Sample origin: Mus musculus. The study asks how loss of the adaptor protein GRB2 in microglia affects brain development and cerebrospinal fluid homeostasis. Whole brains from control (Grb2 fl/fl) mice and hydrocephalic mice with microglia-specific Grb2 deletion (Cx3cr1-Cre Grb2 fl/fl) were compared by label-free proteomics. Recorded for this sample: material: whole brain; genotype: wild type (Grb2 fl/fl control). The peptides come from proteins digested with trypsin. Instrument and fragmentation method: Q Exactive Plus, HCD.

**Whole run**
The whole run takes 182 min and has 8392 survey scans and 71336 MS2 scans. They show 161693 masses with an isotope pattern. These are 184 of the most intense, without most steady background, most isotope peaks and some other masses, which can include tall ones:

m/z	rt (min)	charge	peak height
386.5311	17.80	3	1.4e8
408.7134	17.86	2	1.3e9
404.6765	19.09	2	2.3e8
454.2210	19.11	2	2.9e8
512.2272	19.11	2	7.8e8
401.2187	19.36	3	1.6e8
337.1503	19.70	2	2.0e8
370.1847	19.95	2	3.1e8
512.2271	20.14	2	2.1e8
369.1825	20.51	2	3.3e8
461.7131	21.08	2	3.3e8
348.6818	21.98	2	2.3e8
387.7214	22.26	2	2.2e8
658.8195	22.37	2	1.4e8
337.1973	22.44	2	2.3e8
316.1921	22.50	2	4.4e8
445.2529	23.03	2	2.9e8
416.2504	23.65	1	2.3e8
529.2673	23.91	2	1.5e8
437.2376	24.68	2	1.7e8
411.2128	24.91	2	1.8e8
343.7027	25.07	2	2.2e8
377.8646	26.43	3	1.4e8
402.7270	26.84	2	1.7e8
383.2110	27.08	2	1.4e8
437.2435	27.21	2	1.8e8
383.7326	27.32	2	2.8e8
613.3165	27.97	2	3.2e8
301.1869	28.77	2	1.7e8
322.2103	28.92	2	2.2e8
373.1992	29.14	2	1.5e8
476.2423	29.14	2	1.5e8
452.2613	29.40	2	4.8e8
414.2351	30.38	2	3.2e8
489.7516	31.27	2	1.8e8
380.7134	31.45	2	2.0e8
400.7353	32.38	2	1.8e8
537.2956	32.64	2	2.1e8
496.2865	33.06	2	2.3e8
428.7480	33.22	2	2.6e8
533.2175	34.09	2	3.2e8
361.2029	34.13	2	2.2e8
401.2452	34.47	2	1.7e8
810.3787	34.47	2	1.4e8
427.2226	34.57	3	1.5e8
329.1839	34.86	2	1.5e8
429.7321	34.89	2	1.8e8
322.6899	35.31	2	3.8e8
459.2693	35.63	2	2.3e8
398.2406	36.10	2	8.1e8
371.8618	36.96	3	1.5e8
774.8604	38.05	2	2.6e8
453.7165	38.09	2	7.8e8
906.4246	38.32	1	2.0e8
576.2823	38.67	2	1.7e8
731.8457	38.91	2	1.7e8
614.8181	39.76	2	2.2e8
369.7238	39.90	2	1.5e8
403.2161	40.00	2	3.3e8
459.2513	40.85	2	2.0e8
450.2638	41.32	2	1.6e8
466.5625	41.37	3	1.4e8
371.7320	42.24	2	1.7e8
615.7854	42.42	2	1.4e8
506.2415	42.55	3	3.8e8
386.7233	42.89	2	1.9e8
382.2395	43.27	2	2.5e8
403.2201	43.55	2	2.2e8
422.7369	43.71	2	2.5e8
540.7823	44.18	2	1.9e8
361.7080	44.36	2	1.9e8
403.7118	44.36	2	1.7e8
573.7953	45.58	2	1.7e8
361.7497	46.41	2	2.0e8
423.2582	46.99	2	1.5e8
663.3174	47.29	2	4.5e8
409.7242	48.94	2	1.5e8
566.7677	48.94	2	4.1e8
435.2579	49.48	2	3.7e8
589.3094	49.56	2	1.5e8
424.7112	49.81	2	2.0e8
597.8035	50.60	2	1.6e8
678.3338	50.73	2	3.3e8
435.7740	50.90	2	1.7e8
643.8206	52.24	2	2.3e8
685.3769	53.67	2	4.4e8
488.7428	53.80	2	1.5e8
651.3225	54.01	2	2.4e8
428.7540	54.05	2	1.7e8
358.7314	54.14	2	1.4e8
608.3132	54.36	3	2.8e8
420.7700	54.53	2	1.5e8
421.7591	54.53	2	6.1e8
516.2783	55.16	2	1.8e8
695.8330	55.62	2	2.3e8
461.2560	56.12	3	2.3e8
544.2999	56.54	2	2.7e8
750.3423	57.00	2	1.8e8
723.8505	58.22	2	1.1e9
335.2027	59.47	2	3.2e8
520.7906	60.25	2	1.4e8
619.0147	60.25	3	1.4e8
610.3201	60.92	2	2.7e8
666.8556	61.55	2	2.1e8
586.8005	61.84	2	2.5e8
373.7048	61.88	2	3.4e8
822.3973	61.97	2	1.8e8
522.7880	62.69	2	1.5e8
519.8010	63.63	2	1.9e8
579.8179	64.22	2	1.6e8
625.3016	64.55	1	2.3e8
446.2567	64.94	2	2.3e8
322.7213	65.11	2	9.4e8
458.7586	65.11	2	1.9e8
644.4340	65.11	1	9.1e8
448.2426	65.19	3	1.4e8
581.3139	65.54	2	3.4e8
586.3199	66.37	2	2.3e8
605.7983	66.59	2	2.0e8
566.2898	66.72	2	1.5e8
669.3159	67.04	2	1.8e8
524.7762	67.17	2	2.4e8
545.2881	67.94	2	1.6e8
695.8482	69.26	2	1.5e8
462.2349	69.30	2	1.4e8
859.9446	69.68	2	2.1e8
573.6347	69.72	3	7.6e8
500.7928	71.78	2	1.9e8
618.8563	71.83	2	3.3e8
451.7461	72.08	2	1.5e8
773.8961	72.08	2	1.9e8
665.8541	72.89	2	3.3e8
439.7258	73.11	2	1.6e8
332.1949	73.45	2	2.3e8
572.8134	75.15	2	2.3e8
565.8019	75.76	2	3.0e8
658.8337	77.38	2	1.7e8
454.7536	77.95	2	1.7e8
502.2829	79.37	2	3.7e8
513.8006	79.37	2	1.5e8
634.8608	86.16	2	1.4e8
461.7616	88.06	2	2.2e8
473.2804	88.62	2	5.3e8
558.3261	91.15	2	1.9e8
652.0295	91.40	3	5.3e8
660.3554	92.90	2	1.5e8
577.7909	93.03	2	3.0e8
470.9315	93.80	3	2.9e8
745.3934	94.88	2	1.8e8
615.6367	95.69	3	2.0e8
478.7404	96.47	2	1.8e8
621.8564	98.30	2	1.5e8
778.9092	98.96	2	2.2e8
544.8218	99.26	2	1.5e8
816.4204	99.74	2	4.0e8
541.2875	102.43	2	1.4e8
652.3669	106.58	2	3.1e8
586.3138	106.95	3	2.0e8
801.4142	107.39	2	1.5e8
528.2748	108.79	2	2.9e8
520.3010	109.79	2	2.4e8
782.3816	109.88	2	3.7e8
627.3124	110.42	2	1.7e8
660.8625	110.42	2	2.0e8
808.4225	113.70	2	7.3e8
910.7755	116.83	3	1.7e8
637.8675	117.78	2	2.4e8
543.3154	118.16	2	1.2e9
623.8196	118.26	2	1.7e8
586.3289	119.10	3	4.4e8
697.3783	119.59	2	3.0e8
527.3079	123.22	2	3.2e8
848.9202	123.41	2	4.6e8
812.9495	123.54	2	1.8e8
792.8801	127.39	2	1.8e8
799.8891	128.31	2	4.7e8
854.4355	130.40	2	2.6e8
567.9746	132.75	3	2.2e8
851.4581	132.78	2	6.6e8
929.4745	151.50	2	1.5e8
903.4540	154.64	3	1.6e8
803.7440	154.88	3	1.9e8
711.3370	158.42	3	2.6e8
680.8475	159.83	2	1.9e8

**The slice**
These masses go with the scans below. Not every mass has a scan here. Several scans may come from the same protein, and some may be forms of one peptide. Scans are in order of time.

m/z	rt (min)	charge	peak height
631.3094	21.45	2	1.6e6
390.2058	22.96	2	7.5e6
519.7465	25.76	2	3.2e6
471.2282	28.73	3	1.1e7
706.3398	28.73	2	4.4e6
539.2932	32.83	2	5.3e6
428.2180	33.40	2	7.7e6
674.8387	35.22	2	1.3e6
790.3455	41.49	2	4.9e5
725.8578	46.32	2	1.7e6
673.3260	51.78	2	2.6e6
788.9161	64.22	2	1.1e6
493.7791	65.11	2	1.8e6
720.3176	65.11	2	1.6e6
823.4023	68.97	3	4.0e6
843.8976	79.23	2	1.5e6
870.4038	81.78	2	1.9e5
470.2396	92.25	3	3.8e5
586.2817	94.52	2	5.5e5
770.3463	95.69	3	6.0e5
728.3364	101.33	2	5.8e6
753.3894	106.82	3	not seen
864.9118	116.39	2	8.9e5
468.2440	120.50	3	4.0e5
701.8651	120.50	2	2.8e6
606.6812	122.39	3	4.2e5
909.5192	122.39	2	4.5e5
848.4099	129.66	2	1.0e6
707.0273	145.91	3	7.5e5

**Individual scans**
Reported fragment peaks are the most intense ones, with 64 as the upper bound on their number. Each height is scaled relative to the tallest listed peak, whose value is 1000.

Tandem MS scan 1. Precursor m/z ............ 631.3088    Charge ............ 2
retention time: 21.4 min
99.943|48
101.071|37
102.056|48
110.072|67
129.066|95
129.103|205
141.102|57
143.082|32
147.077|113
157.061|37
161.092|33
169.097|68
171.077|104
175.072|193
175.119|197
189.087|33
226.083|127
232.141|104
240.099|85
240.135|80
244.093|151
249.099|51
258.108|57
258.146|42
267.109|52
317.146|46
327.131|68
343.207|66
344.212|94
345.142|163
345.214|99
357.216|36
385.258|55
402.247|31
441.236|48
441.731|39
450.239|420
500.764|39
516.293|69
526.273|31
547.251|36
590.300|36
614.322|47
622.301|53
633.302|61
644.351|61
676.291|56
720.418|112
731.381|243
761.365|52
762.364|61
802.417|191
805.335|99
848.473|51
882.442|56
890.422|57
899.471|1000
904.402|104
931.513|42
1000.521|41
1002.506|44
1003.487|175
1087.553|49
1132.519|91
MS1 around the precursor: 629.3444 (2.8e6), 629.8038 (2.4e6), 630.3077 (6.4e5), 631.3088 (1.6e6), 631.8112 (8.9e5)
Peptide matches:
* SSSTPASQNNLR - 99%
Fragment assignments: 101.071 (Imm-Q) | 141.102 (int. PA-CO) | 147.077 (a2) | 157.061 (b2-H2O) | 161.092 (int. ST-CO) | 169.097 (int. PA) | 171.077 (int. ST-H2O) | 175.072 (b2) | 175.119 (y1) | 189.087 (int. ST) | 244.093 (b3-H2O) | 345.142 (b4-H2O) | 402.247 (y3) | 441.236 (y8-H2O(2+)) | 441.731 (y8-NH3(2+)) | 450.239 (y8(2+)) | 500.764 (y9(2+)) | 516.293 (y4) | 622.301 (parent-H2O(2+)) | 644.351 (y5) | 731.381 (y6) | 802.417 (y7) | 882.442 (y8-NH3) | 899.471 (y8) | 1000.521 (y9) | 1087.553 (y10)

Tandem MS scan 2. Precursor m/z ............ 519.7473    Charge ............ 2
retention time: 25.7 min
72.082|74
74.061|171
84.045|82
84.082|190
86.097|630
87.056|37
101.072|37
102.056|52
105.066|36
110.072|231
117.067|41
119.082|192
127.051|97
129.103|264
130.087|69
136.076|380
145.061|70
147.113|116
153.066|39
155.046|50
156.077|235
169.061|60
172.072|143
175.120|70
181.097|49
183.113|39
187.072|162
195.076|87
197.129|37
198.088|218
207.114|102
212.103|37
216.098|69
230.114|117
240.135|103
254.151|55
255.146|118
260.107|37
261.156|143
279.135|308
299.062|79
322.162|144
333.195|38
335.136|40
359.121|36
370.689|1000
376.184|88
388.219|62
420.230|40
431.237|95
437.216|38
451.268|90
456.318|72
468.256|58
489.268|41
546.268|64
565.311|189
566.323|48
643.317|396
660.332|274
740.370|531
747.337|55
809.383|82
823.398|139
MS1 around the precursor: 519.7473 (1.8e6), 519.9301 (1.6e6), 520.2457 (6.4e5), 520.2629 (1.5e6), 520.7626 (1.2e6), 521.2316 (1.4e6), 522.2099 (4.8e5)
Peptide matches:
* GSAYGNIDNK - 99%
Fragment assignments: 84.082 (Imm-K-NH3) | 86.097 (Imm-L/I) | 87.056 (Imm-N) | 117.067 (a2) | 127.051 (b2-H2O) | 129.103 (y1-H2O) | 130.087 (y1-NH3) | 136.076 (Imm-Y) | 145.061 (b2) | 147.113 (y1) | 198.088 (b3-H2O) | 216.098 (b3) | 261.156 (y2) | 335.136 (int. YGN) | 376.184 (y3) | 489.268 (y4) | 660.332 (y6) | 823.398 (y7)
Probable co-eluting peptide: EGIPPDQQR (2+), giving 175.120 (y1) | 187.072 (b2) | 431.237 (y3) | 546.268 (y4) | 643.317 (y5) | 740.370 (y6)

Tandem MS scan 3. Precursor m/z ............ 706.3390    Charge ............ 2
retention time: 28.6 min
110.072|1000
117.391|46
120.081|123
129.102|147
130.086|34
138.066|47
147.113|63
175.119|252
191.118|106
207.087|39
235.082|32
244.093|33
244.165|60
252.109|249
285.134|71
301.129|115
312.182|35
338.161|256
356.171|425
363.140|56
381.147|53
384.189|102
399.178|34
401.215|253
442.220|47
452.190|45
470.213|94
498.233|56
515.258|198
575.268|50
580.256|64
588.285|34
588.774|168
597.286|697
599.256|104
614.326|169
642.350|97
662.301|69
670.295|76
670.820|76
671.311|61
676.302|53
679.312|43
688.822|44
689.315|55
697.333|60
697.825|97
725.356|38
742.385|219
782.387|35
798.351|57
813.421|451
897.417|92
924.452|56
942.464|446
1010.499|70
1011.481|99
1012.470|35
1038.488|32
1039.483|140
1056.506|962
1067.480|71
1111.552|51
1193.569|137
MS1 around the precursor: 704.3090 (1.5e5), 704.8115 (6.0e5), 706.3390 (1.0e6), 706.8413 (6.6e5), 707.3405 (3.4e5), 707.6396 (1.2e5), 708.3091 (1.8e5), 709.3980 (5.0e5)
Peptide matches:
* AFHNEAQVNPER - 99%
Fragment assignments: 110.072 (Imm-H) | 120.081 (Imm-F) | 175.119 (y1) | 191.118 (a2) | 244.093 (int. NE) | 252.109 (int. HN) | 285.134 (int. FH) | 338.161 (b3-H2O) | 356.171 (b3) | 384.189 (y3-NH3) | 399.178 (int. FHN) | 401.215 (y3) | 442.220 (a4) | 452.190 (int. HNEA) | 470.213 (b4) | 498.233 (y4-NH3) | 515.258 (y4) | 588.285 (y10-H2O(2+)) | 588.774 (y10-NH3(2+)) | 597.286 (y10(2+)) | 599.256 (b5) | 614.326 (y5) | 662.301 (y11-NH3(2+)) | 670.295 (b6) | 670.820 (y11(2+)) | 697.333 (parent-H2O(2+)) | 697.825 (parent-NH3(2+)) | 725.356 (y6-NH3) | 742.385 (y6) | 798.351 (b7) | 813.421 (y7) | 897.417 (b8) | 924.452 (y8-H2O) | 942.464 (y8) | 1038.488 (y9-H2O) | 1039.483 (y9-NH3) | 1056.506 (y9) | 1193.569 (y10)

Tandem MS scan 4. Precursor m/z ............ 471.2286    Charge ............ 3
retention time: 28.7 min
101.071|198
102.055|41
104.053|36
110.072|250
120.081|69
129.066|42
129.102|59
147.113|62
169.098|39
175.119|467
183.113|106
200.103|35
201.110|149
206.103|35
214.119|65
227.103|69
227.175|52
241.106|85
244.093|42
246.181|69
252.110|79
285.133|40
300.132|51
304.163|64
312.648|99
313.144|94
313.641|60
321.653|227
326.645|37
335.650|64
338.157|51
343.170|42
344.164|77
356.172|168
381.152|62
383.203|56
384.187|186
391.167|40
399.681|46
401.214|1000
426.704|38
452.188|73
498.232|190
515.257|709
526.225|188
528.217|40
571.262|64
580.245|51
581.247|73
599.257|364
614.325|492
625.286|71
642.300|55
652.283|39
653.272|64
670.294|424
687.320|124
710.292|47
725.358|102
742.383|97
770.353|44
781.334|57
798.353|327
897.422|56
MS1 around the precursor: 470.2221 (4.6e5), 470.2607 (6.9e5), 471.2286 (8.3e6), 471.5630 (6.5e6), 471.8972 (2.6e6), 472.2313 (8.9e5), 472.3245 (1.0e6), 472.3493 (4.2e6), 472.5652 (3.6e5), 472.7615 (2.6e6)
Same neutral mass as scan 3, at another charge and at about the same time. The peaks in common include scan 3's b6, b7, b8, y1, y3, y4, y5 and y6.
Peptide matches:
* AFHNEAQVNPER - 99%
Fragment assignments: 101.071 (Imm-Q) | 102.055 (Imm-E) | 110.072 (Imm-H) | 120.081 (Imm-F) | 175.119 (y1) | 200.103 (int. AQ) | 201.110 (y3(2+)) | 214.119 (int. VN) | 227.103 (int. PE) | 244.093 (int. NE) | 252.110 (int. HN) | 285.133 (int. FH) | 300.132 (b5(2+)) | 304.163 (y2) | 326.645 (b6-H2O(2+)) | 335.650 (b6(2+)) | 338.157 (b3-H2O) | 356.172 (b3) | 381.152 (int. HNE) | 383.203 (y3-H2O) | 384.187 (y3-NH3) | 391.167 (b7-NH3(2+)) | 399.681 (b7(2+)) | 401.214 (y3) | 452.188 (int. HNEA) | 498.232 (y4-NH3) | 515.257 (y4) | 528.217 (int. FHNE) | 571.262 (a5) | 581.247 (b5-H2O) | 599.257 (b5) | 614.325 (y5) | 642.300 (a6) | 652.283 (b6-H2O) | 653.272 (b6-NH3) | 670.294 (b6) | 725.358 (y6-NH3) | 742.383 (y6) | 770.353 (a7) | 781.334 (b7-NH3) | 798.353 (b7) | 897.422 (b8)

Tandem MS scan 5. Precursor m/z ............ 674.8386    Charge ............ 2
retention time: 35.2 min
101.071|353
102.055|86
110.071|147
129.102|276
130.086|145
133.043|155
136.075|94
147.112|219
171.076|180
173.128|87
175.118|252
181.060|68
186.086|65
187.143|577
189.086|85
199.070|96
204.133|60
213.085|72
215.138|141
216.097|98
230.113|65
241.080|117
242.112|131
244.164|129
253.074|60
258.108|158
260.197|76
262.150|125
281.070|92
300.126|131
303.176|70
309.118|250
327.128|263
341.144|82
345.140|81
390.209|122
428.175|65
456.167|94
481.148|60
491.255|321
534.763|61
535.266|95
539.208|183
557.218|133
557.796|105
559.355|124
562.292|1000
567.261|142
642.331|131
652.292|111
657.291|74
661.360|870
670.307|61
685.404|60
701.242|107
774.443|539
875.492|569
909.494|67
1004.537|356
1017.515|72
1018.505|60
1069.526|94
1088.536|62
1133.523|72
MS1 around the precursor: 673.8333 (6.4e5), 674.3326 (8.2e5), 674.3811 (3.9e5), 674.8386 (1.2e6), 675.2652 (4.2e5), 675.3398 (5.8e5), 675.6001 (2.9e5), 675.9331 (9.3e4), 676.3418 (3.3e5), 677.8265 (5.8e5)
Peptide matches:
* ESQETLVATQSR - 99%
Fragment assignments: 101.071 (Imm-Q) | 102.055 (a1) | 175.118 (y1) | 187.143 (int. TL-CO) | 189.086 (a2) | 199.070 (b2-H2O) | 215.138 (int. TL) | 216.097 (int. SQ) | 230.113 (int. TQ) | 258.108 (int. QE) | 262.150 (y2) | 327.128 (b3-H2O) | 345.140 (b3) | 390.209 (y3) | 456.167 (b4-H2O) | 491.255 (y4) | 557.218 (b5-H2O) | 557.796 (y10-H2O(2+)) | 562.292 (y5) | 661.360 (y6) | 670.307 (b6-H2O) | 774.443 (y7) | 875.492 (y8) | 1004.537 (y9)

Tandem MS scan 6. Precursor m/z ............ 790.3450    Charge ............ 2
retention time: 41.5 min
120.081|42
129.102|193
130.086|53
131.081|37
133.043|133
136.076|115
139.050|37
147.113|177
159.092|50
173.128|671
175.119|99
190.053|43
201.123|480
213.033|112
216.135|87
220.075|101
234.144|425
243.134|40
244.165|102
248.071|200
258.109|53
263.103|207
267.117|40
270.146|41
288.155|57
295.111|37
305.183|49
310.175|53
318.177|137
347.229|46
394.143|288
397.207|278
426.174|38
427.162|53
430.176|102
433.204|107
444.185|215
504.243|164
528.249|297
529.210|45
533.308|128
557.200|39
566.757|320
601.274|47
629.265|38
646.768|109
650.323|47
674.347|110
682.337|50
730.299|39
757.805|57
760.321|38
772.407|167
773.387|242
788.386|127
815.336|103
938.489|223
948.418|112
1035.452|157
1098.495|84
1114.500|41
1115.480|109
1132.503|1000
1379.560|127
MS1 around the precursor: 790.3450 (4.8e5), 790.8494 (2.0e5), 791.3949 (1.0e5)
Peptide matches:
* SISC(cam)PSC(cam)NGLADGNK - 99%
Fragment assignments: 129.102 (y1-H2O) | 130.086 (y1-NH3) | 133.043 (Imm-C(cam)) | 147.113 (y1) | 173.128 (a2) | 201.123 (b2) | 220.075 (int. SC(cam)-CO) | 248.071 (int. SC(cam)) | 270.146 (b3-H2O) | 288.155 (b3) | 318.177 (y3) | 430.176 (b4-H2O) | 433.204 (y4) | 504.243 (y5) | 566.757 (y11(2+)) | 646.768 (y12(2+)) | 674.347 (y7) | 788.386 (y8) | 948.418 (y9) | 1035.452 (y10) | 1114.500 (y11-H2O) | 1115.480 (y11-NH3) | 1132.503 (y11) | 1379.560 (y13)

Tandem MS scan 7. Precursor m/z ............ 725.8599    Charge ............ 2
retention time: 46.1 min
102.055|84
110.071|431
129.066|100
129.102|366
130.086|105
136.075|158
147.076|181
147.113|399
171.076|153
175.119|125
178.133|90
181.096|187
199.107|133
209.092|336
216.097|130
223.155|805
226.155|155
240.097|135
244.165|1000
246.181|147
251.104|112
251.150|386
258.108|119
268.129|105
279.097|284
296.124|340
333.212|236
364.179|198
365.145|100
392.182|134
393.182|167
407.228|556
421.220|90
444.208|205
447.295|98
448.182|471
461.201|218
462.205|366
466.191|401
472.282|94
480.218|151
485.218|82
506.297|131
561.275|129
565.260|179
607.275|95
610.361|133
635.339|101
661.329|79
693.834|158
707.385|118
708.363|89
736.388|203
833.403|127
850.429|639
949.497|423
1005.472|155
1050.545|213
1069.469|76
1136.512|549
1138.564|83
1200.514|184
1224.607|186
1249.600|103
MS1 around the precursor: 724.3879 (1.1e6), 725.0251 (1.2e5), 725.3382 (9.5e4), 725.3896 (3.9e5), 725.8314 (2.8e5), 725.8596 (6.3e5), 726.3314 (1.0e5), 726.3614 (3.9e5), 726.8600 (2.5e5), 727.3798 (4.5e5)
Peptide matches:
* EPSSTVNTEVYPK - 99%
Fragment assignments: 102.055 (a1) | 129.102 (y1-H2O) | 130.086 (y1-NH3) | 136.075 (Imm-Y) | 147.113 (y1) | 199.107 (a2) | 209.092 (b2-H2O) | 226.155 (y2-H2O) | 244.165 (y2) | 296.124 (b3-H2O) | 392.182 (int. EVY) | 407.228 (y3) | 444.208 (int. VNTE) | 506.297 (y4) | 635.339 (y5) | 661.329 (y12(2+)) | 736.388 (y6) | 833.403 (y7-NH3) | 850.429 (y7) | 949.497 (y8) | 1050.545 (y9) | 1224.607 (y11)

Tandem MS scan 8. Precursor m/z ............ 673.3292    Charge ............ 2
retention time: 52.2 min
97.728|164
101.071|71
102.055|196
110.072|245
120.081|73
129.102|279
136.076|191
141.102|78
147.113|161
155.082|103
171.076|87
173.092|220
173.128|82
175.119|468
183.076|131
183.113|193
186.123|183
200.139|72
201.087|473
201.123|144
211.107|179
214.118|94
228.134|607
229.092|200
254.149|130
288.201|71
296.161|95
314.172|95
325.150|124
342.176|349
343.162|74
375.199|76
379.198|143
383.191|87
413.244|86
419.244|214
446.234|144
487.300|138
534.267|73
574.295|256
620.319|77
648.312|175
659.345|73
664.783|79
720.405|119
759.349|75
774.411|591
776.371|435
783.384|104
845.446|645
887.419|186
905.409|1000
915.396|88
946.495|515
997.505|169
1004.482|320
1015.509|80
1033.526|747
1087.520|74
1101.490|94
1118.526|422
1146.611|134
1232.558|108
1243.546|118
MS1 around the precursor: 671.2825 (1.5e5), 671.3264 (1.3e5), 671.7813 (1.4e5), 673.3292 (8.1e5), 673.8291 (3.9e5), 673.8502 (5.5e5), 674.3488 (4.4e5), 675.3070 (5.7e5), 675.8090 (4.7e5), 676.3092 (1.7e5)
Peptide matches:
* INNVEQNDMLR - 99%
Fragment assignments: 101.071 (Imm-Q) | 102.055 (Imm-E) | 175.119 (y1) | 200.139 (a2) | 211.107 (b2-NH3) | 228.134 (b2) | 288.201 (y2) | 325.150 (b3-NH3) | 342.176 (b3) | 343.162 (int. NVE) | 419.244 (y3) | 534.267 (y4) | 648.312 (y5) | 759.349 (y6-NH3) | 776.371 (y6) | 905.409 (y7) | 1004.482 (y8) | 1101.490 (y9-NH3) | 1118.526 (y9) | 1232.558 (y10)

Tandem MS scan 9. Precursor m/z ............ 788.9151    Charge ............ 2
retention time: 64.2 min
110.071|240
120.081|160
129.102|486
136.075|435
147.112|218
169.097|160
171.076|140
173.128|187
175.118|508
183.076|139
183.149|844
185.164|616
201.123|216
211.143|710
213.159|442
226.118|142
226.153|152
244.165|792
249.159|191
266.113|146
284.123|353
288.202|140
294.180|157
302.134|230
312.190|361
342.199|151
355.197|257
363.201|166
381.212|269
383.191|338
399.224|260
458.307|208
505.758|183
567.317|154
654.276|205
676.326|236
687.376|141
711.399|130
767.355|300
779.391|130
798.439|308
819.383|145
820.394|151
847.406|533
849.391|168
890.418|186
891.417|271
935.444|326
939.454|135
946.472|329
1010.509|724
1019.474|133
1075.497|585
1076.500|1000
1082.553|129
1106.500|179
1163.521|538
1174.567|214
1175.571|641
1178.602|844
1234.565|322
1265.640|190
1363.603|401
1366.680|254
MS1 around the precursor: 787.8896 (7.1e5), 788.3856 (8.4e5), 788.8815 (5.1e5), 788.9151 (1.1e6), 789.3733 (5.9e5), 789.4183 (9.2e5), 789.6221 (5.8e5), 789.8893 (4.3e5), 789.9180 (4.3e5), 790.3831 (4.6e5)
Peptide matches:
* PLTSPAPDSPEQIPK - 99%
Fragment assignments: 129.102 (y1-H2O) | 147.112 (y1) | 183.149 (a2) | 211.143 (b2) | 226.153 (y2-H2O) | 244.165 (y2) | 284.123 (int. APD) | 294.180 (b3-H2O) | 312.190 (b3) | 381.212 (b4-H2O) | 399.224 (b4) | 505.758 (y9(2+)) | 567.317 (b6) | 654.276 (int. PDSPEQ) | 711.399 (y6) | 779.391 (b8) | 798.439 (y7) | 1010.509 (y9) | 1178.602 (y11) | 1265.640 (y12) | 1366.680 (y13)

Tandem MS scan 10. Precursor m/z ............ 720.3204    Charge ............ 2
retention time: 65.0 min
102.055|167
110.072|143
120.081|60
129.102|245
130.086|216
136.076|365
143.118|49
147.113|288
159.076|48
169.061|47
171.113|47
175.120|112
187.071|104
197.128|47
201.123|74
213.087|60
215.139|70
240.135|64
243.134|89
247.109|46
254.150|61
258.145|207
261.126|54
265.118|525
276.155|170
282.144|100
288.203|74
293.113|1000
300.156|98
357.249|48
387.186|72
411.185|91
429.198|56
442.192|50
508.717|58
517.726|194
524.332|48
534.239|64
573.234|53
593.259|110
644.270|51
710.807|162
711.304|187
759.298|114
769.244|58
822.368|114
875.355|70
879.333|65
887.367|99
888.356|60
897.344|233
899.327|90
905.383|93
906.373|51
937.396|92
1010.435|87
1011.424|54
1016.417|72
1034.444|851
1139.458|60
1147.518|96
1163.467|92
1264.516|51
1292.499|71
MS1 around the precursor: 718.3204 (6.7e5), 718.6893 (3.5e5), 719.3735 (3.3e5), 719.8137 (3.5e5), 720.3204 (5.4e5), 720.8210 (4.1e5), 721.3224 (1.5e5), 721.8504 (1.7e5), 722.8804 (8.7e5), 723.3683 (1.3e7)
Peptide matches:
* YEIPDTQMADEK - 99%
Fragment assignments: 102.055 (Imm-E) | 129.102 (y1-H2O) | 130.086 (y1-NH3) | 136.076 (Imm-Y) | 147.113 (y1) | 159.076 (int. AD-CO) | 187.071 (int. AD) | 213.087 (int. PD) | 215.139 (int. EI-CO) | 243.134 (int. EI) | 258.145 (y2-H2O) | 265.118 (a2) | 276.155 (y2) | 293.113 (b2) | 442.192 (int. PDTQ) | 508.717 (y9-H2O(2+)) | 517.726 (y9(2+)) | 573.234 (int. PDTQM) | 593.259 (y5) | 644.270 (int. PDTQMA) | 822.368 (y7) | 937.396 (y8) | 1034.444 (y9)

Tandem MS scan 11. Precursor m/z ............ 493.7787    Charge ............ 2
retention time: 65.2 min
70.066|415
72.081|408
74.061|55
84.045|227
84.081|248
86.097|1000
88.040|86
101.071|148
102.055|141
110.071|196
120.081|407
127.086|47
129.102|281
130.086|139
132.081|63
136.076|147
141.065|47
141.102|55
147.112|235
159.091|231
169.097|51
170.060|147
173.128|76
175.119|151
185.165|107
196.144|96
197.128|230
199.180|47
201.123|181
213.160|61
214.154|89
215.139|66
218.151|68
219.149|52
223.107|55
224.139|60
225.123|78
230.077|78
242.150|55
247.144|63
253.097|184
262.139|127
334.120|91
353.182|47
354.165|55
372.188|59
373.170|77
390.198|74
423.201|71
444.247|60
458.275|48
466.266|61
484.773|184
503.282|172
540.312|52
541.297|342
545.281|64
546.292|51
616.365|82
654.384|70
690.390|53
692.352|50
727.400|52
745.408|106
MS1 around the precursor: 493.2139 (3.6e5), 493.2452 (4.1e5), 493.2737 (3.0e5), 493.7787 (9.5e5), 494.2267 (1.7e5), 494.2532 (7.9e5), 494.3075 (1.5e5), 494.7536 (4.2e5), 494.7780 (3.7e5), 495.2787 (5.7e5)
Peptide matches:
* QLEILQDK - 99%
Fragment assignments: 84.045 (Imm-E-H2O) | 84.081 (Imm-K-NH3) | 86.097 (Imm-L/I) | 88.040 (Imm-D) | 101.071 (a1) | 102.055 (Imm-E) | 129.102 (y1-H2O) | 130.086 (y1-NH3) | 147.112 (y1) | 214.154 (a2) | 224.139 (b2-H2O) | 225.123 (b2-NH3) | 242.150 (b2) | 262.139 (y2) | 353.182 (b3-H2O) | 354.165 (b3-NH3) | 372.188 (y3-H2O) | 373.170 (y3-NH3) | 390.198 (y3) | 466.266 (b4-H2O) | 484.773 (parent-H2O(2+)) | 503.282 (y4) | 616.365 (y5) | 727.400 (y6-H2O) | 745.408 (y6)

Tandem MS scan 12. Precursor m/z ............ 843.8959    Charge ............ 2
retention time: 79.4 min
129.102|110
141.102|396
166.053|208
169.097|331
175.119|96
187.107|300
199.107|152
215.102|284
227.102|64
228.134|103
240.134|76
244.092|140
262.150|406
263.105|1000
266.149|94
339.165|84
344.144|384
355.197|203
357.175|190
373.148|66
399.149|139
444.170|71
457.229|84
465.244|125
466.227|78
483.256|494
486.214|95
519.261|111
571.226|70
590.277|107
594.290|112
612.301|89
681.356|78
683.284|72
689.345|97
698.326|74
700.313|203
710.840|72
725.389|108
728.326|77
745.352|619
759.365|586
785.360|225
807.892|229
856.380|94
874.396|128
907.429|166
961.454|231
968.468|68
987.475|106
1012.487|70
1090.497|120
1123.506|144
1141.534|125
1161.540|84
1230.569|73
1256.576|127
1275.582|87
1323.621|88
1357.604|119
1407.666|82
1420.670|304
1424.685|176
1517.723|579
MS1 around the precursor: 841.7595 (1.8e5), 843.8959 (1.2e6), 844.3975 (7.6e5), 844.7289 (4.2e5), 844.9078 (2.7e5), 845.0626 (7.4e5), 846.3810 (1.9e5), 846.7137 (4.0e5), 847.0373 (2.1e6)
Peptide matches:
* DVELNELEPEKQPM(ox) - 99%
Fragment assignments: 166.053 (y1) | 187.107 (a2) | 199.107 (y2-CH4SO) | 215.102 (b2) | 263.105 (y2) | 339.165 (int. ELN-H2O) | 344.144 (b3) | 355.197 (int. PEK) | 357.175 (int. ELN) | 457.229 (b4) | 483.256 (int. PEKQ) | 486.214 (int. ELNE) | 519.261 (y4) | 681.356 (y6-CH4SO) | 683.284 (b6-NH3) | 700.313 (b6) | 728.326 (y6-NH3) | 745.352 (y6) | 856.380 (y7-H2O) | 874.396 (y7) | 987.475 (y8) | 1230.569 (y10) | 1407.666 (b12-NH3) | 1424.685 (b12)

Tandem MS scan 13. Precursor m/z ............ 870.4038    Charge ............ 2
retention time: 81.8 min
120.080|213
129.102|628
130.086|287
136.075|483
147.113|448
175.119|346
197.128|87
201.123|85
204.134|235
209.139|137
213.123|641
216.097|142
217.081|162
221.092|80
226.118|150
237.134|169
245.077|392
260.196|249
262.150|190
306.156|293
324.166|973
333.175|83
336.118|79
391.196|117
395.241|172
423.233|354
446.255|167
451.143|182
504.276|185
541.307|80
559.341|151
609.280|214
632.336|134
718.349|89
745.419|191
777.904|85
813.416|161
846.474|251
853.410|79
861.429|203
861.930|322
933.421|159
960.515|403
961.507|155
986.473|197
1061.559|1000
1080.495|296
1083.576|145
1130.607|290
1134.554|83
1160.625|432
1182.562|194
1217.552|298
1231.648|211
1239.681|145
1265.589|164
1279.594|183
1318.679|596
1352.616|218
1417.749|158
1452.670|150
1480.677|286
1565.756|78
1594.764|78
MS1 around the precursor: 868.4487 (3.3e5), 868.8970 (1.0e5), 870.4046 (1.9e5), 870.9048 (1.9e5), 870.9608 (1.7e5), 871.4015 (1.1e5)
Peptide matches:
* YGDDEVTNTLQLESR - 99%
Fragment assignments: 136.075 (Imm-Y) | 175.119 (y1) | 221.092 (b2) | 262.150 (y2) | 336.118 (b3) | 391.196 (y3) | 451.143 (b4) | 504.276 (y4) | 632.336 (y5) | 745.419 (y6) | 846.474 (y7) | 960.515 (y8) | 1061.559 (y9) | 1160.625 (y10)

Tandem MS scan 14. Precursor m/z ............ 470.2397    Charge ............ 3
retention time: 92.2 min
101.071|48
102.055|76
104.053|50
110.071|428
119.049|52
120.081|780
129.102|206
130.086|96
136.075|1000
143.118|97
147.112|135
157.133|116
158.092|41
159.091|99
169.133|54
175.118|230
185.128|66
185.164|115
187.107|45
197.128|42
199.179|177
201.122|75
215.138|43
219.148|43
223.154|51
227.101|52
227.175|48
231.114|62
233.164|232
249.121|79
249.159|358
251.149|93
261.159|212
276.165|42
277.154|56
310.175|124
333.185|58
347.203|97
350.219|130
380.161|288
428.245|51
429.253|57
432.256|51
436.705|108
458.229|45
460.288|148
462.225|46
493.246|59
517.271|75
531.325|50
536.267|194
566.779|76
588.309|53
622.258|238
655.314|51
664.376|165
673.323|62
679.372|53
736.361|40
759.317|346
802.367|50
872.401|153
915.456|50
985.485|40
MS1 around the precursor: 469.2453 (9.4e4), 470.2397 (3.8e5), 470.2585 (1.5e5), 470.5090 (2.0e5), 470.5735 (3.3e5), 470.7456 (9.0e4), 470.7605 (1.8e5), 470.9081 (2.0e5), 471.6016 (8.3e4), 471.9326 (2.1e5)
Peptide matches:
* YLFLIHC(cam)EGTR - 99%
Fragment assignments: 102.055 (Imm-E) | 110.071 (Imm-H) | 120.081 (Imm-F) | 136.075 (Imm-Y) | 158.092 (y1-NH3) | 175.118 (y1) | 199.179 (int. LI-CO) | 223.154 (int. IH-CO) | 227.175 (int. LI) | 233.164 (int. LF-CO) | 249.159 (a2) | 251.149 (int. IH) | 261.159 (int. LF) | 276.165 (y2) | 277.154 (b2) | 333.185 (y3) | 380.161 (y6(2+)) | 436.705 (y7(2+)) | 462.225 (y4) | 493.246 (y8(2+)) | 566.779 (y9(2+)) | 622.258 (y5) | 759.317 (y6) | 872.401 (y7) | 985.485 (y8)
Probable co-eluting peptide: LVHINTTALLEHPEYK (4+), giving 147.112 (y1) | 310.175 (y2) | 350.219 (b3) | 536.267 (y4) | 673.323 (y5) | 802.367 (y6) | 915.456 (y7)

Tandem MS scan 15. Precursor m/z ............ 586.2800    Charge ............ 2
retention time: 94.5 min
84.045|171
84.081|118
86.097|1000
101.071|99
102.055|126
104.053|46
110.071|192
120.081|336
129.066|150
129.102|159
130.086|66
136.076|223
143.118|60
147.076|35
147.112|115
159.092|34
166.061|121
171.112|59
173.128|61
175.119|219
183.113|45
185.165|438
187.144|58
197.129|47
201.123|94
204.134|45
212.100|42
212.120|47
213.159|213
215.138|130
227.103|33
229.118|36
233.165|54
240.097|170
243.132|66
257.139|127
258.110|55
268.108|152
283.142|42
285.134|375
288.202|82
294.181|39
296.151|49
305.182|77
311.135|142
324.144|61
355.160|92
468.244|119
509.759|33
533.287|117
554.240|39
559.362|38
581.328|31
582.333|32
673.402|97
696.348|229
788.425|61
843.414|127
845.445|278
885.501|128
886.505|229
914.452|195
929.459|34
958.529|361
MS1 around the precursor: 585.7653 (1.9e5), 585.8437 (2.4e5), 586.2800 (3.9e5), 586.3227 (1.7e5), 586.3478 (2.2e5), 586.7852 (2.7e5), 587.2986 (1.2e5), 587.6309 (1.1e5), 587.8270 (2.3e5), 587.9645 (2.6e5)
Peptide matches:
* EQAFYNMLR - 99%
Fragment assignments: 84.045 (Imm-E-H2O) | 86.097 (Imm-L/I) | 101.071 (Imm-Q) | 102.055 (a1) | 104.053 (Imm-M) | 120.081 (Imm-F) | 136.076 (Imm-Y) | 175.119 (y1) | 240.097 (b2-H2O) | 258.110 (b2) | 288.202 (y2) | 311.135 (b3-H2O) | 533.287 (y4) | 696.348 (y5) | 843.414 (y6) | 914.452 (y7)
Probable co-eluting peptide: LVLGDNSLAIR (2+), giving 213.159 (b2) | 673.402 (y6) | 788.425 (y7) | 845.445 (y8) | 958.529 (y9)

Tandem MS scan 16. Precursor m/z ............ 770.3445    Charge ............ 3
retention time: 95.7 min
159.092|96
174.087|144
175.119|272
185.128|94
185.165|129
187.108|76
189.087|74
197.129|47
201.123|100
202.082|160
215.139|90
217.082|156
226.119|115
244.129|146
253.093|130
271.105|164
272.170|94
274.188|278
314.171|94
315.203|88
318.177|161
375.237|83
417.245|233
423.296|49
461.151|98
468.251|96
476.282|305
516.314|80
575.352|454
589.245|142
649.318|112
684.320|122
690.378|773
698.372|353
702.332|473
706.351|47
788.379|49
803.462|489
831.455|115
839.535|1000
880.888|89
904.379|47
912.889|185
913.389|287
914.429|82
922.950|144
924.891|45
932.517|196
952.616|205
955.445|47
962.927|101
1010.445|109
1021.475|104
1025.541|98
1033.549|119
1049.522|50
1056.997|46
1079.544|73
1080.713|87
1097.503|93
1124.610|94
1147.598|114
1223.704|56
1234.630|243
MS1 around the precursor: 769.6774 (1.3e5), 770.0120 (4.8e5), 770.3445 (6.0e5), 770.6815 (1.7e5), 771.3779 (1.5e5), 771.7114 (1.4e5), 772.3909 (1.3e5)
Peptide matches:
* SC(cam)IVC(cam)NM(ox)GHSNTEIDVTSLR - 98%
Fragment assignments: 175.119 (y1) | 375.237 (y3) | 476.282 (y4) | 575.352 (y5) | 690.378 (y6) | 706.351 (y13-NH3(2+)) | 788.379 (y14(2+)) | 803.462 (y7) | 932.517 (y8) | 1033.549 (y9) | 1147.598 (y10) | 1234.630 (y11)

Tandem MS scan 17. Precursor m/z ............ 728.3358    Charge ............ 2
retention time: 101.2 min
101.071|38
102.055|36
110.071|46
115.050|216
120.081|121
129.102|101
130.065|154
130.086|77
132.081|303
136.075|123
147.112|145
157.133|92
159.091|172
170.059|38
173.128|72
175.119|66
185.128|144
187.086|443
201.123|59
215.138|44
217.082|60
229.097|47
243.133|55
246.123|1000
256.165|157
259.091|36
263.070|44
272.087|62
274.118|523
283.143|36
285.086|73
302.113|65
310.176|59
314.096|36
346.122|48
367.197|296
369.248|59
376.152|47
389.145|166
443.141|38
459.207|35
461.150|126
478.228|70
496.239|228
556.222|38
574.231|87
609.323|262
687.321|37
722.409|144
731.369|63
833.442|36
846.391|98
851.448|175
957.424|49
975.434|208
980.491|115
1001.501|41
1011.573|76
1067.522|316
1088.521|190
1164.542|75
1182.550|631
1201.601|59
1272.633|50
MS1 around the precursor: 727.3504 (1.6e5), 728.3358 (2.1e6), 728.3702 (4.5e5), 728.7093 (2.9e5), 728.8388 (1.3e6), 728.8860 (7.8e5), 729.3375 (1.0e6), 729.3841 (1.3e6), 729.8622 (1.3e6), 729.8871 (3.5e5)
Peptide matches:
* SWDSEEILEGYK - 99%
Fragment assignments: 102.055 (Imm-E) | 129.102 (y1-H2O) | 130.086 (y1-NH3) | 136.075 (Imm-Y) | 147.112 (y1) | 159.091 (Imm-W) | 215.138 (int. EI-CO) | 217.082 (int. SE) | 243.133 (int. EI) | 246.123 (a2) | 259.091 (int. EE) | 274.118 (b2) | 302.113 (int. WD) | 310.176 (y2) | 346.122 (int. SEE) | 367.197 (y3) | 389.145 (b3) | 459.207 (int. SEEI) | 461.150 (int. DSEE) | 478.228 (y4-H2O) | 496.239 (y4) | 609.323 (y5) | 722.409 (y6) | 833.442 (y7-H2O) | 851.448 (y7) | 980.491 (y8) | 1067.522 (y9) | 1164.542 (y10-H2O) | 1182.550 (y10)

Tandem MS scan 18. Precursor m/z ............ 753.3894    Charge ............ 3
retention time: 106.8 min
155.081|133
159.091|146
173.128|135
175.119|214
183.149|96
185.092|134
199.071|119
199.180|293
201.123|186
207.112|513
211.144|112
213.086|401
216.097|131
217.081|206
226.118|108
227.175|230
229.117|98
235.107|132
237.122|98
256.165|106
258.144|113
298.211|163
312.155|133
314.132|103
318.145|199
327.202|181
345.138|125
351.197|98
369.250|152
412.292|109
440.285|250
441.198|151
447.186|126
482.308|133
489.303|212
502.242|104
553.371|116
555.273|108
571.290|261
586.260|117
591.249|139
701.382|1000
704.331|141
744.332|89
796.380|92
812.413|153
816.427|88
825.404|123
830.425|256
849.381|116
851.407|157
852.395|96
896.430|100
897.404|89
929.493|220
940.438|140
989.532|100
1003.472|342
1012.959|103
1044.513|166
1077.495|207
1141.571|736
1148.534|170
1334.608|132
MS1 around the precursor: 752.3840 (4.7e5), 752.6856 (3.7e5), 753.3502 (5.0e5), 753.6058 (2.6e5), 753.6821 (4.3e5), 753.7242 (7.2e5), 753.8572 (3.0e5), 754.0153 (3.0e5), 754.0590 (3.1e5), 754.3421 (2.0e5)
Peptide matches:
* LLAAALGYSEQPDVEPDTLQK - 99%
Fragment assignments: 199.180 (a2) | 227.175 (b2) | 256.165 (int. LAA) | 258.144 (y2-NH3) | 298.211 (b3) | 312.155 (int. PDV) | 314.132 (int. PDT) | 327.202 (int. LAAA) | 345.138 (int. SEQ) | 351.197 (y6(2+)) | 369.250 (b4) | 412.292 (a5) | 440.285 (b5) | 441.198 (int. PDVE) | 489.303 (y4) | 553.371 (b6) | 555.273 (int. PDTLQ) | 571.290 (y10(2+)) | 701.382 (y6) | 812.413 (y7-H2O) | 830.425 (y7) | 929.493 (y8) | 989.532 (b10) | 1044.513 (y9) | 1141.571 (y10)
Probable co-eluting peptide: SFGSAQEFAWAHDSSEYAIR (3+), giving 175.119 (y1) | 235.107 (b2) | 825.404 (y7) | 940.438 (y8) | 1077.495 (y9) | 1148.534 (y10) | 1334.608 (y11)

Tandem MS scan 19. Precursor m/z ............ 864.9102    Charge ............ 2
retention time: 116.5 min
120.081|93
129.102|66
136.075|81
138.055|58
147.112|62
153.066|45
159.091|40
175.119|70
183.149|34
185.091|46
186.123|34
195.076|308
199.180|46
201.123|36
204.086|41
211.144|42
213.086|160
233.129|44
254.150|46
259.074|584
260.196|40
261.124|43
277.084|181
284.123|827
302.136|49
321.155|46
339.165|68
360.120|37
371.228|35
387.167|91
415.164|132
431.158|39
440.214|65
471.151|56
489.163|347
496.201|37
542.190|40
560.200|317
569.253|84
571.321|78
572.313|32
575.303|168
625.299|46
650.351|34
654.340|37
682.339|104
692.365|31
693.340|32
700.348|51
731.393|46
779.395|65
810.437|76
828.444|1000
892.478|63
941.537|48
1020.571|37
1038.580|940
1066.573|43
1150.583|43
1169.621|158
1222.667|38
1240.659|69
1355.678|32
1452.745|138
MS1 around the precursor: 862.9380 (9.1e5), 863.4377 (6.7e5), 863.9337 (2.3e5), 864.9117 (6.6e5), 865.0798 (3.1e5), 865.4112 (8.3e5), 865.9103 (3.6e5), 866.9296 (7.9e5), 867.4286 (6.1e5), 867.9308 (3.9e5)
Peptide matches:
* (ac)-SM(ox)PDAMPLPGVGEELK - 99%
Fragment assignments: 129.102 (y1-H2O) | 147.112 (y1) | 183.149 (int. PL-CO) | 211.144 (int. PL) | 213.086 (b2-CH4SO) | 254.150 (int. PGV) | 259.074 (b2-H2O) | 260.196 (y2) | 277.084 (b2) | 284.123 (int. PDA) | 360.120 (int. M(ox)PD) | 371.228 (y3-H2O) | 415.164 (int. PDAM) | 431.158 (int. M(ox)PDA) | 440.214 (int. PGVGE) | 471.151 (b4-H2O) | 489.163 (b4) | 496.201 (b5-CH4SO) | 542.190 (b5-H2O) | 560.200 (b5) | 569.253 (int. PGVGEE) | 575.303 (y5) | 625.299 (int. PDAMPL) | 731.393 (y7) | 810.437 (y8-H2O) | 828.444 (y8) | 1020.571 (y10-H2O) | 1038.580 (y10) | 1169.621 (y11) | 1240.659 (y12) | 1355.678 (y13) | 1452.745 (y14)

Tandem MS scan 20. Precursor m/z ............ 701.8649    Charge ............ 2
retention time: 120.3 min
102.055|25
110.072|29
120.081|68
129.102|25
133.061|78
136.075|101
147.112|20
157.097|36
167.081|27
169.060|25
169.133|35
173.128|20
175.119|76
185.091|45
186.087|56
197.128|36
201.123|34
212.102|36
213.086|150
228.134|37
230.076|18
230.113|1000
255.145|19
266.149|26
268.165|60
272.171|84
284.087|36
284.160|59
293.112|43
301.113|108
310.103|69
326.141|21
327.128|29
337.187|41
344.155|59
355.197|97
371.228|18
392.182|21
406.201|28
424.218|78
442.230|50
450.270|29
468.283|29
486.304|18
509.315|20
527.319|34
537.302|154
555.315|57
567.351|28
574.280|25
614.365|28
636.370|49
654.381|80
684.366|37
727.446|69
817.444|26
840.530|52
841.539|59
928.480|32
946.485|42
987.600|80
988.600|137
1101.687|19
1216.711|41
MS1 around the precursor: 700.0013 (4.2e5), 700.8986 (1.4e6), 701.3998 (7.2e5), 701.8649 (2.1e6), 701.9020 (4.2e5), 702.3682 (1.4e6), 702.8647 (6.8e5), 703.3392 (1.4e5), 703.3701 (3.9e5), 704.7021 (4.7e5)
Peptide matches:
* SPVASIVYELNPN - 99%
Fragment assignments: 102.055 (Imm-E) | 133.061 (y1) | 136.075 (Imm-Y) | 157.097 (a2) | 167.081 (b2-H2O) | 169.133 (int. PV-CO) | 173.128 (int. SI-CO) | 185.091 (b2) | 197.128 (int. PV) | 201.123 (int. SI) | 212.102 (y2-H2O) | 213.086 (y2-NH3) | 228.134 (int. LN) | 230.113 (y2) | 266.149 (b3-H2O) | 268.165 (int. PVA) | 284.160 (b3) | 293.112 (int. YE) | 327.128 (y3-NH3) | 337.187 (b4-H2O) | 344.155 (y3) | 355.197 (b4) | 371.228 (int. VASI) | 392.182 (int. VYE) | 424.218 (b5-H2O) | 442.230 (b5) | 468.283 (int. PVASI) | 527.319 (a6) | 537.302 (b6-H2O) | 555.315 (b6) | 567.351 (int. PVASIV) | 636.370 (b7-H2O) | 654.381 (b7) | 817.444 (b8) | 928.480 (b9-H2O) | 946.485 (b9)

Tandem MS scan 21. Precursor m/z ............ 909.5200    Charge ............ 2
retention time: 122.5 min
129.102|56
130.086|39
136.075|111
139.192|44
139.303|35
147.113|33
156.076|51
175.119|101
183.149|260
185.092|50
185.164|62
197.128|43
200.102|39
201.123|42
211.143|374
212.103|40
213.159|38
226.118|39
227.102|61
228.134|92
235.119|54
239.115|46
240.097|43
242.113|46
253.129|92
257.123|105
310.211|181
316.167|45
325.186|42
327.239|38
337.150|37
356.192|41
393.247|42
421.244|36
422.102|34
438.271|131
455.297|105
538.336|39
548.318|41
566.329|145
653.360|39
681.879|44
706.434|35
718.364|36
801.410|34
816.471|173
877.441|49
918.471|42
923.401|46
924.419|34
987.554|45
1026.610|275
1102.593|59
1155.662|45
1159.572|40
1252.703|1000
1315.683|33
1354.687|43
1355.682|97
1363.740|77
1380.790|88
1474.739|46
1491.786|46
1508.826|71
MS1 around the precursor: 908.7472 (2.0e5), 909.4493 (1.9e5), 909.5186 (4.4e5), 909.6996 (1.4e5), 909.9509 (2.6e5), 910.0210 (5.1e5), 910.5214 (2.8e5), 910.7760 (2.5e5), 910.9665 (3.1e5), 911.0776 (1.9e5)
Peptide matches:
* PLVQQPEPLPVQVAFR - 99%
Fragment assignments: 175.119 (y1) | 183.149 (a2) | 185.164 (int. LV-CO) | 197.128 (int. PV) | 211.143 (b2) | 213.159 (int. LV) | 226.118 (int. QP) | 227.102 (int. PE) | 228.134 (int. VQ) | 257.123 (int. QQ) | 310.211 (b3) | 325.186 (int. PVQ) | 356.192 (int. VQQ) | 421.244 (b4-NH3) | 438.271 (b4) | 538.336 (a5) | 548.318 (b5-H2O) | 566.329 (b5) | 681.879 (y12-H2O(2+)) | 816.471 (y7) | 1026.610 (y9) | 1155.662 (y10) | 1252.703 (y11) | 1363.740 (y12-NH3) | 1491.786 (y13-NH3) | 1508.826 (y13)

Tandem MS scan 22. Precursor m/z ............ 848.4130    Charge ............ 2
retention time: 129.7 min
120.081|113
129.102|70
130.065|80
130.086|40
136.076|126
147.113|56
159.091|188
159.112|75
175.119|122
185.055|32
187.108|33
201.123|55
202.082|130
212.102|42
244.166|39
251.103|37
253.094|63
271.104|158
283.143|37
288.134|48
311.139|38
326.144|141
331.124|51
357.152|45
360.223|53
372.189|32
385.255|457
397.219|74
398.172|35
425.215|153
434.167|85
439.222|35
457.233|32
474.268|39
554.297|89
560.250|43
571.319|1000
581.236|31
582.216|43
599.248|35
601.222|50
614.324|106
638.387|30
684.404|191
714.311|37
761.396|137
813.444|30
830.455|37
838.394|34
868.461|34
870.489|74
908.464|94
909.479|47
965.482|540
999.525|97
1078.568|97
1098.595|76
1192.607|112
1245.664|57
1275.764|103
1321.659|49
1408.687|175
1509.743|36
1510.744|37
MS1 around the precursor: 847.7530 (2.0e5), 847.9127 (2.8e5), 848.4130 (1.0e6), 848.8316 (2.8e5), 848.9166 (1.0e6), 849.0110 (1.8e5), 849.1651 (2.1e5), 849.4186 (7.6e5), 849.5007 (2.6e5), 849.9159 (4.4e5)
Peptide matches:
* WTSENIGFFGGDPLR - 99%
Fragment assignments: 120.081 (Imm-F) | 159.091 (Imm-W) | 175.119 (y1) | 288.134 (b2) | 331.124 (int. SEN) | 357.152 (b3-H2O) | 385.255 (y3) | 601.222 (b5-NH3) | 614.324 (y6) | 714.311 (b6-NH3) | 761.396 (y7) | 908.464 (y8) | 965.482 (y9) | 1078.568 (y10) | 1192.607 (y11) | 1321.659 (y12) | 1408.687 (y13) | 1509.743 (y14) | 1510.744 (y14 iso1)
Probable co-eluting peptide: NSSYFVEWIPNNVK (2+), giving 147.113 (y1) | 202.082 (b2) | 360.223 (y3) | 474.268 (y4) | 571.319 (y5) | 599.248 (b5) | 684.404 (y6) | 999.525 (y8) | 1098.595 (y9) | 1245.664 (y10)

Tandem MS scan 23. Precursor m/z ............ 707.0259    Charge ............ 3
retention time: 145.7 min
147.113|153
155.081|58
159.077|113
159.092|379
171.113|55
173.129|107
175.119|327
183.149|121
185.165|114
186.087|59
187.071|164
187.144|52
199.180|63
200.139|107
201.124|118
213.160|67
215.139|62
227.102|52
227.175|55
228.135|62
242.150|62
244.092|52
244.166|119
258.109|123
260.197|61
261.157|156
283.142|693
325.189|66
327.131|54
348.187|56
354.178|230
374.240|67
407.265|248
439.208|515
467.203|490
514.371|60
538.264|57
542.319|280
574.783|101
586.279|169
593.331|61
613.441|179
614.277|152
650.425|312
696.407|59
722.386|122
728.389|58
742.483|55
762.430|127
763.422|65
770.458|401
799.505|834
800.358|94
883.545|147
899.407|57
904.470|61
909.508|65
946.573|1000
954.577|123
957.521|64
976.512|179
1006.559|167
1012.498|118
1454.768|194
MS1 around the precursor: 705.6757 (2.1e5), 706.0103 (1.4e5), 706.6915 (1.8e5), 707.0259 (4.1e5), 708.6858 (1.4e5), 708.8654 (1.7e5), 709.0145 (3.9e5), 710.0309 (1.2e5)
Peptide matches:
* AGELEQAPEWPFTLSISNK as its M+2 isotope - 80%
Fragment assignments: 147.113 (y1) | 159.092 (Imm-W) | 258.109 (b3) | 261.157 (y2) | 348.187 (y3) | 762.430 (y7) | 909.508 (y8) | 1006.559 (y9)

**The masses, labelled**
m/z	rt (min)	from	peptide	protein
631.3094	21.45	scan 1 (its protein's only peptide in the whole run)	SSSTPASQNNLR	Arl2bp (rests on one peptide)
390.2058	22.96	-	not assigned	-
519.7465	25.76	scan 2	GSAYGNIDNK	Agpat4
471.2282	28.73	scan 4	AFHNEAQVNPER	Tcp1
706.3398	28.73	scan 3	AFHNEAQVNPER	Tcp1
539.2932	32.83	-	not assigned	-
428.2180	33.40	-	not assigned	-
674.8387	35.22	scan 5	ESQETLVATQSR	Ppfia4
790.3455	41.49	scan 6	SISC(cam)PSC(cam)NGLADGNK	Tenm4
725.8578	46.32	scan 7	EPSSTVNTEVYPK	Snap29
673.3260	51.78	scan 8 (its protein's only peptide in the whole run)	INNVEQNDMLR	Slc9a7 (rests on one peptide)
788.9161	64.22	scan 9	PLTSPAPDSPEQIPK	Ripor1
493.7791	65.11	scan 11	QLEILQDK	Asic1
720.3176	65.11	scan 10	YEIPDTQMADEK	Asic1
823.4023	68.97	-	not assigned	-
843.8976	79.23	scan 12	DVELNELEPEKQPM(ox)	Slc3a2
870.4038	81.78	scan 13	YGDDEVTNTLQLESR	Rtkn
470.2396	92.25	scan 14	YLFLIHC(cam)EGTR	Agpat4
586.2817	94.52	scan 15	EQAFYNMLR	Ripor1
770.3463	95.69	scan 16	SC(cam)IVC(cam)NM(ox)GHSNTEIDVTSLR	Ahcyl1
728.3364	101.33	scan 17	SWDSEEILEGYK	Nars1
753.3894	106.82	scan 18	LLAAALGYSEQPDVEPDTLQK	Dis3l2
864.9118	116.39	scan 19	(ac)-SM(ox)PDAMPLPGVGEELK	Ahcyl1
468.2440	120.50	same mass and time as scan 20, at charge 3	SPVASIVYELNPN	Nars1
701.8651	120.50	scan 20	SPVASIVYELNPN	Nars1
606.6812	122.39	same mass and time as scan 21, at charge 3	PLVQQPEPLPVQVAFR	Ripor1
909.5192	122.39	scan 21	PLVQQPEPLPVQVAFR	Ripor1
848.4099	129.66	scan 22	WTSENIGFFGGDPLR	Nlgn1
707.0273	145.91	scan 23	AGELEQAPEWPFTLSISNK as its M+2 isotope (uncertain)	Rtkn, if the peptide is right

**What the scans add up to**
- Scans 2 and 14: 2 peptides of 1-acyl-sn-glycerol-3-phosphate acyltransferase delta (Agpat4, Q8K4X7). These scans cover residues 169-179 and 364-373 of its 378 residues.
- Scans 9, 15 and 21: 3 peptides of Rho family-interacting cell polarization regulator 1 (Ripor1, Q68FE6). These scans cover residues 356-364, 401-416 and 740-754 of its 1223 residues.
- Scans 10 and 11: 2 peptides of Acid-sensing ion channel 1 (Asic1, Q6NXK8). These scans cover residues 122-141 of its 526 residues.
- Scans 16 and 19: 2 peptides of S-adenosylhomocysteine hydrolase-like protein 1 (Ahcyl1, Q80SW1). These scans cover residues 2-17 and 391-410 of its 530 residues.
- Scans 17 and 20: 2 peptides of Asparagine--tRNA ligase, cytoplasmic (Nars1, Q8BP47). These scans cover residues 379-391 and 490-501 of its 559 residues.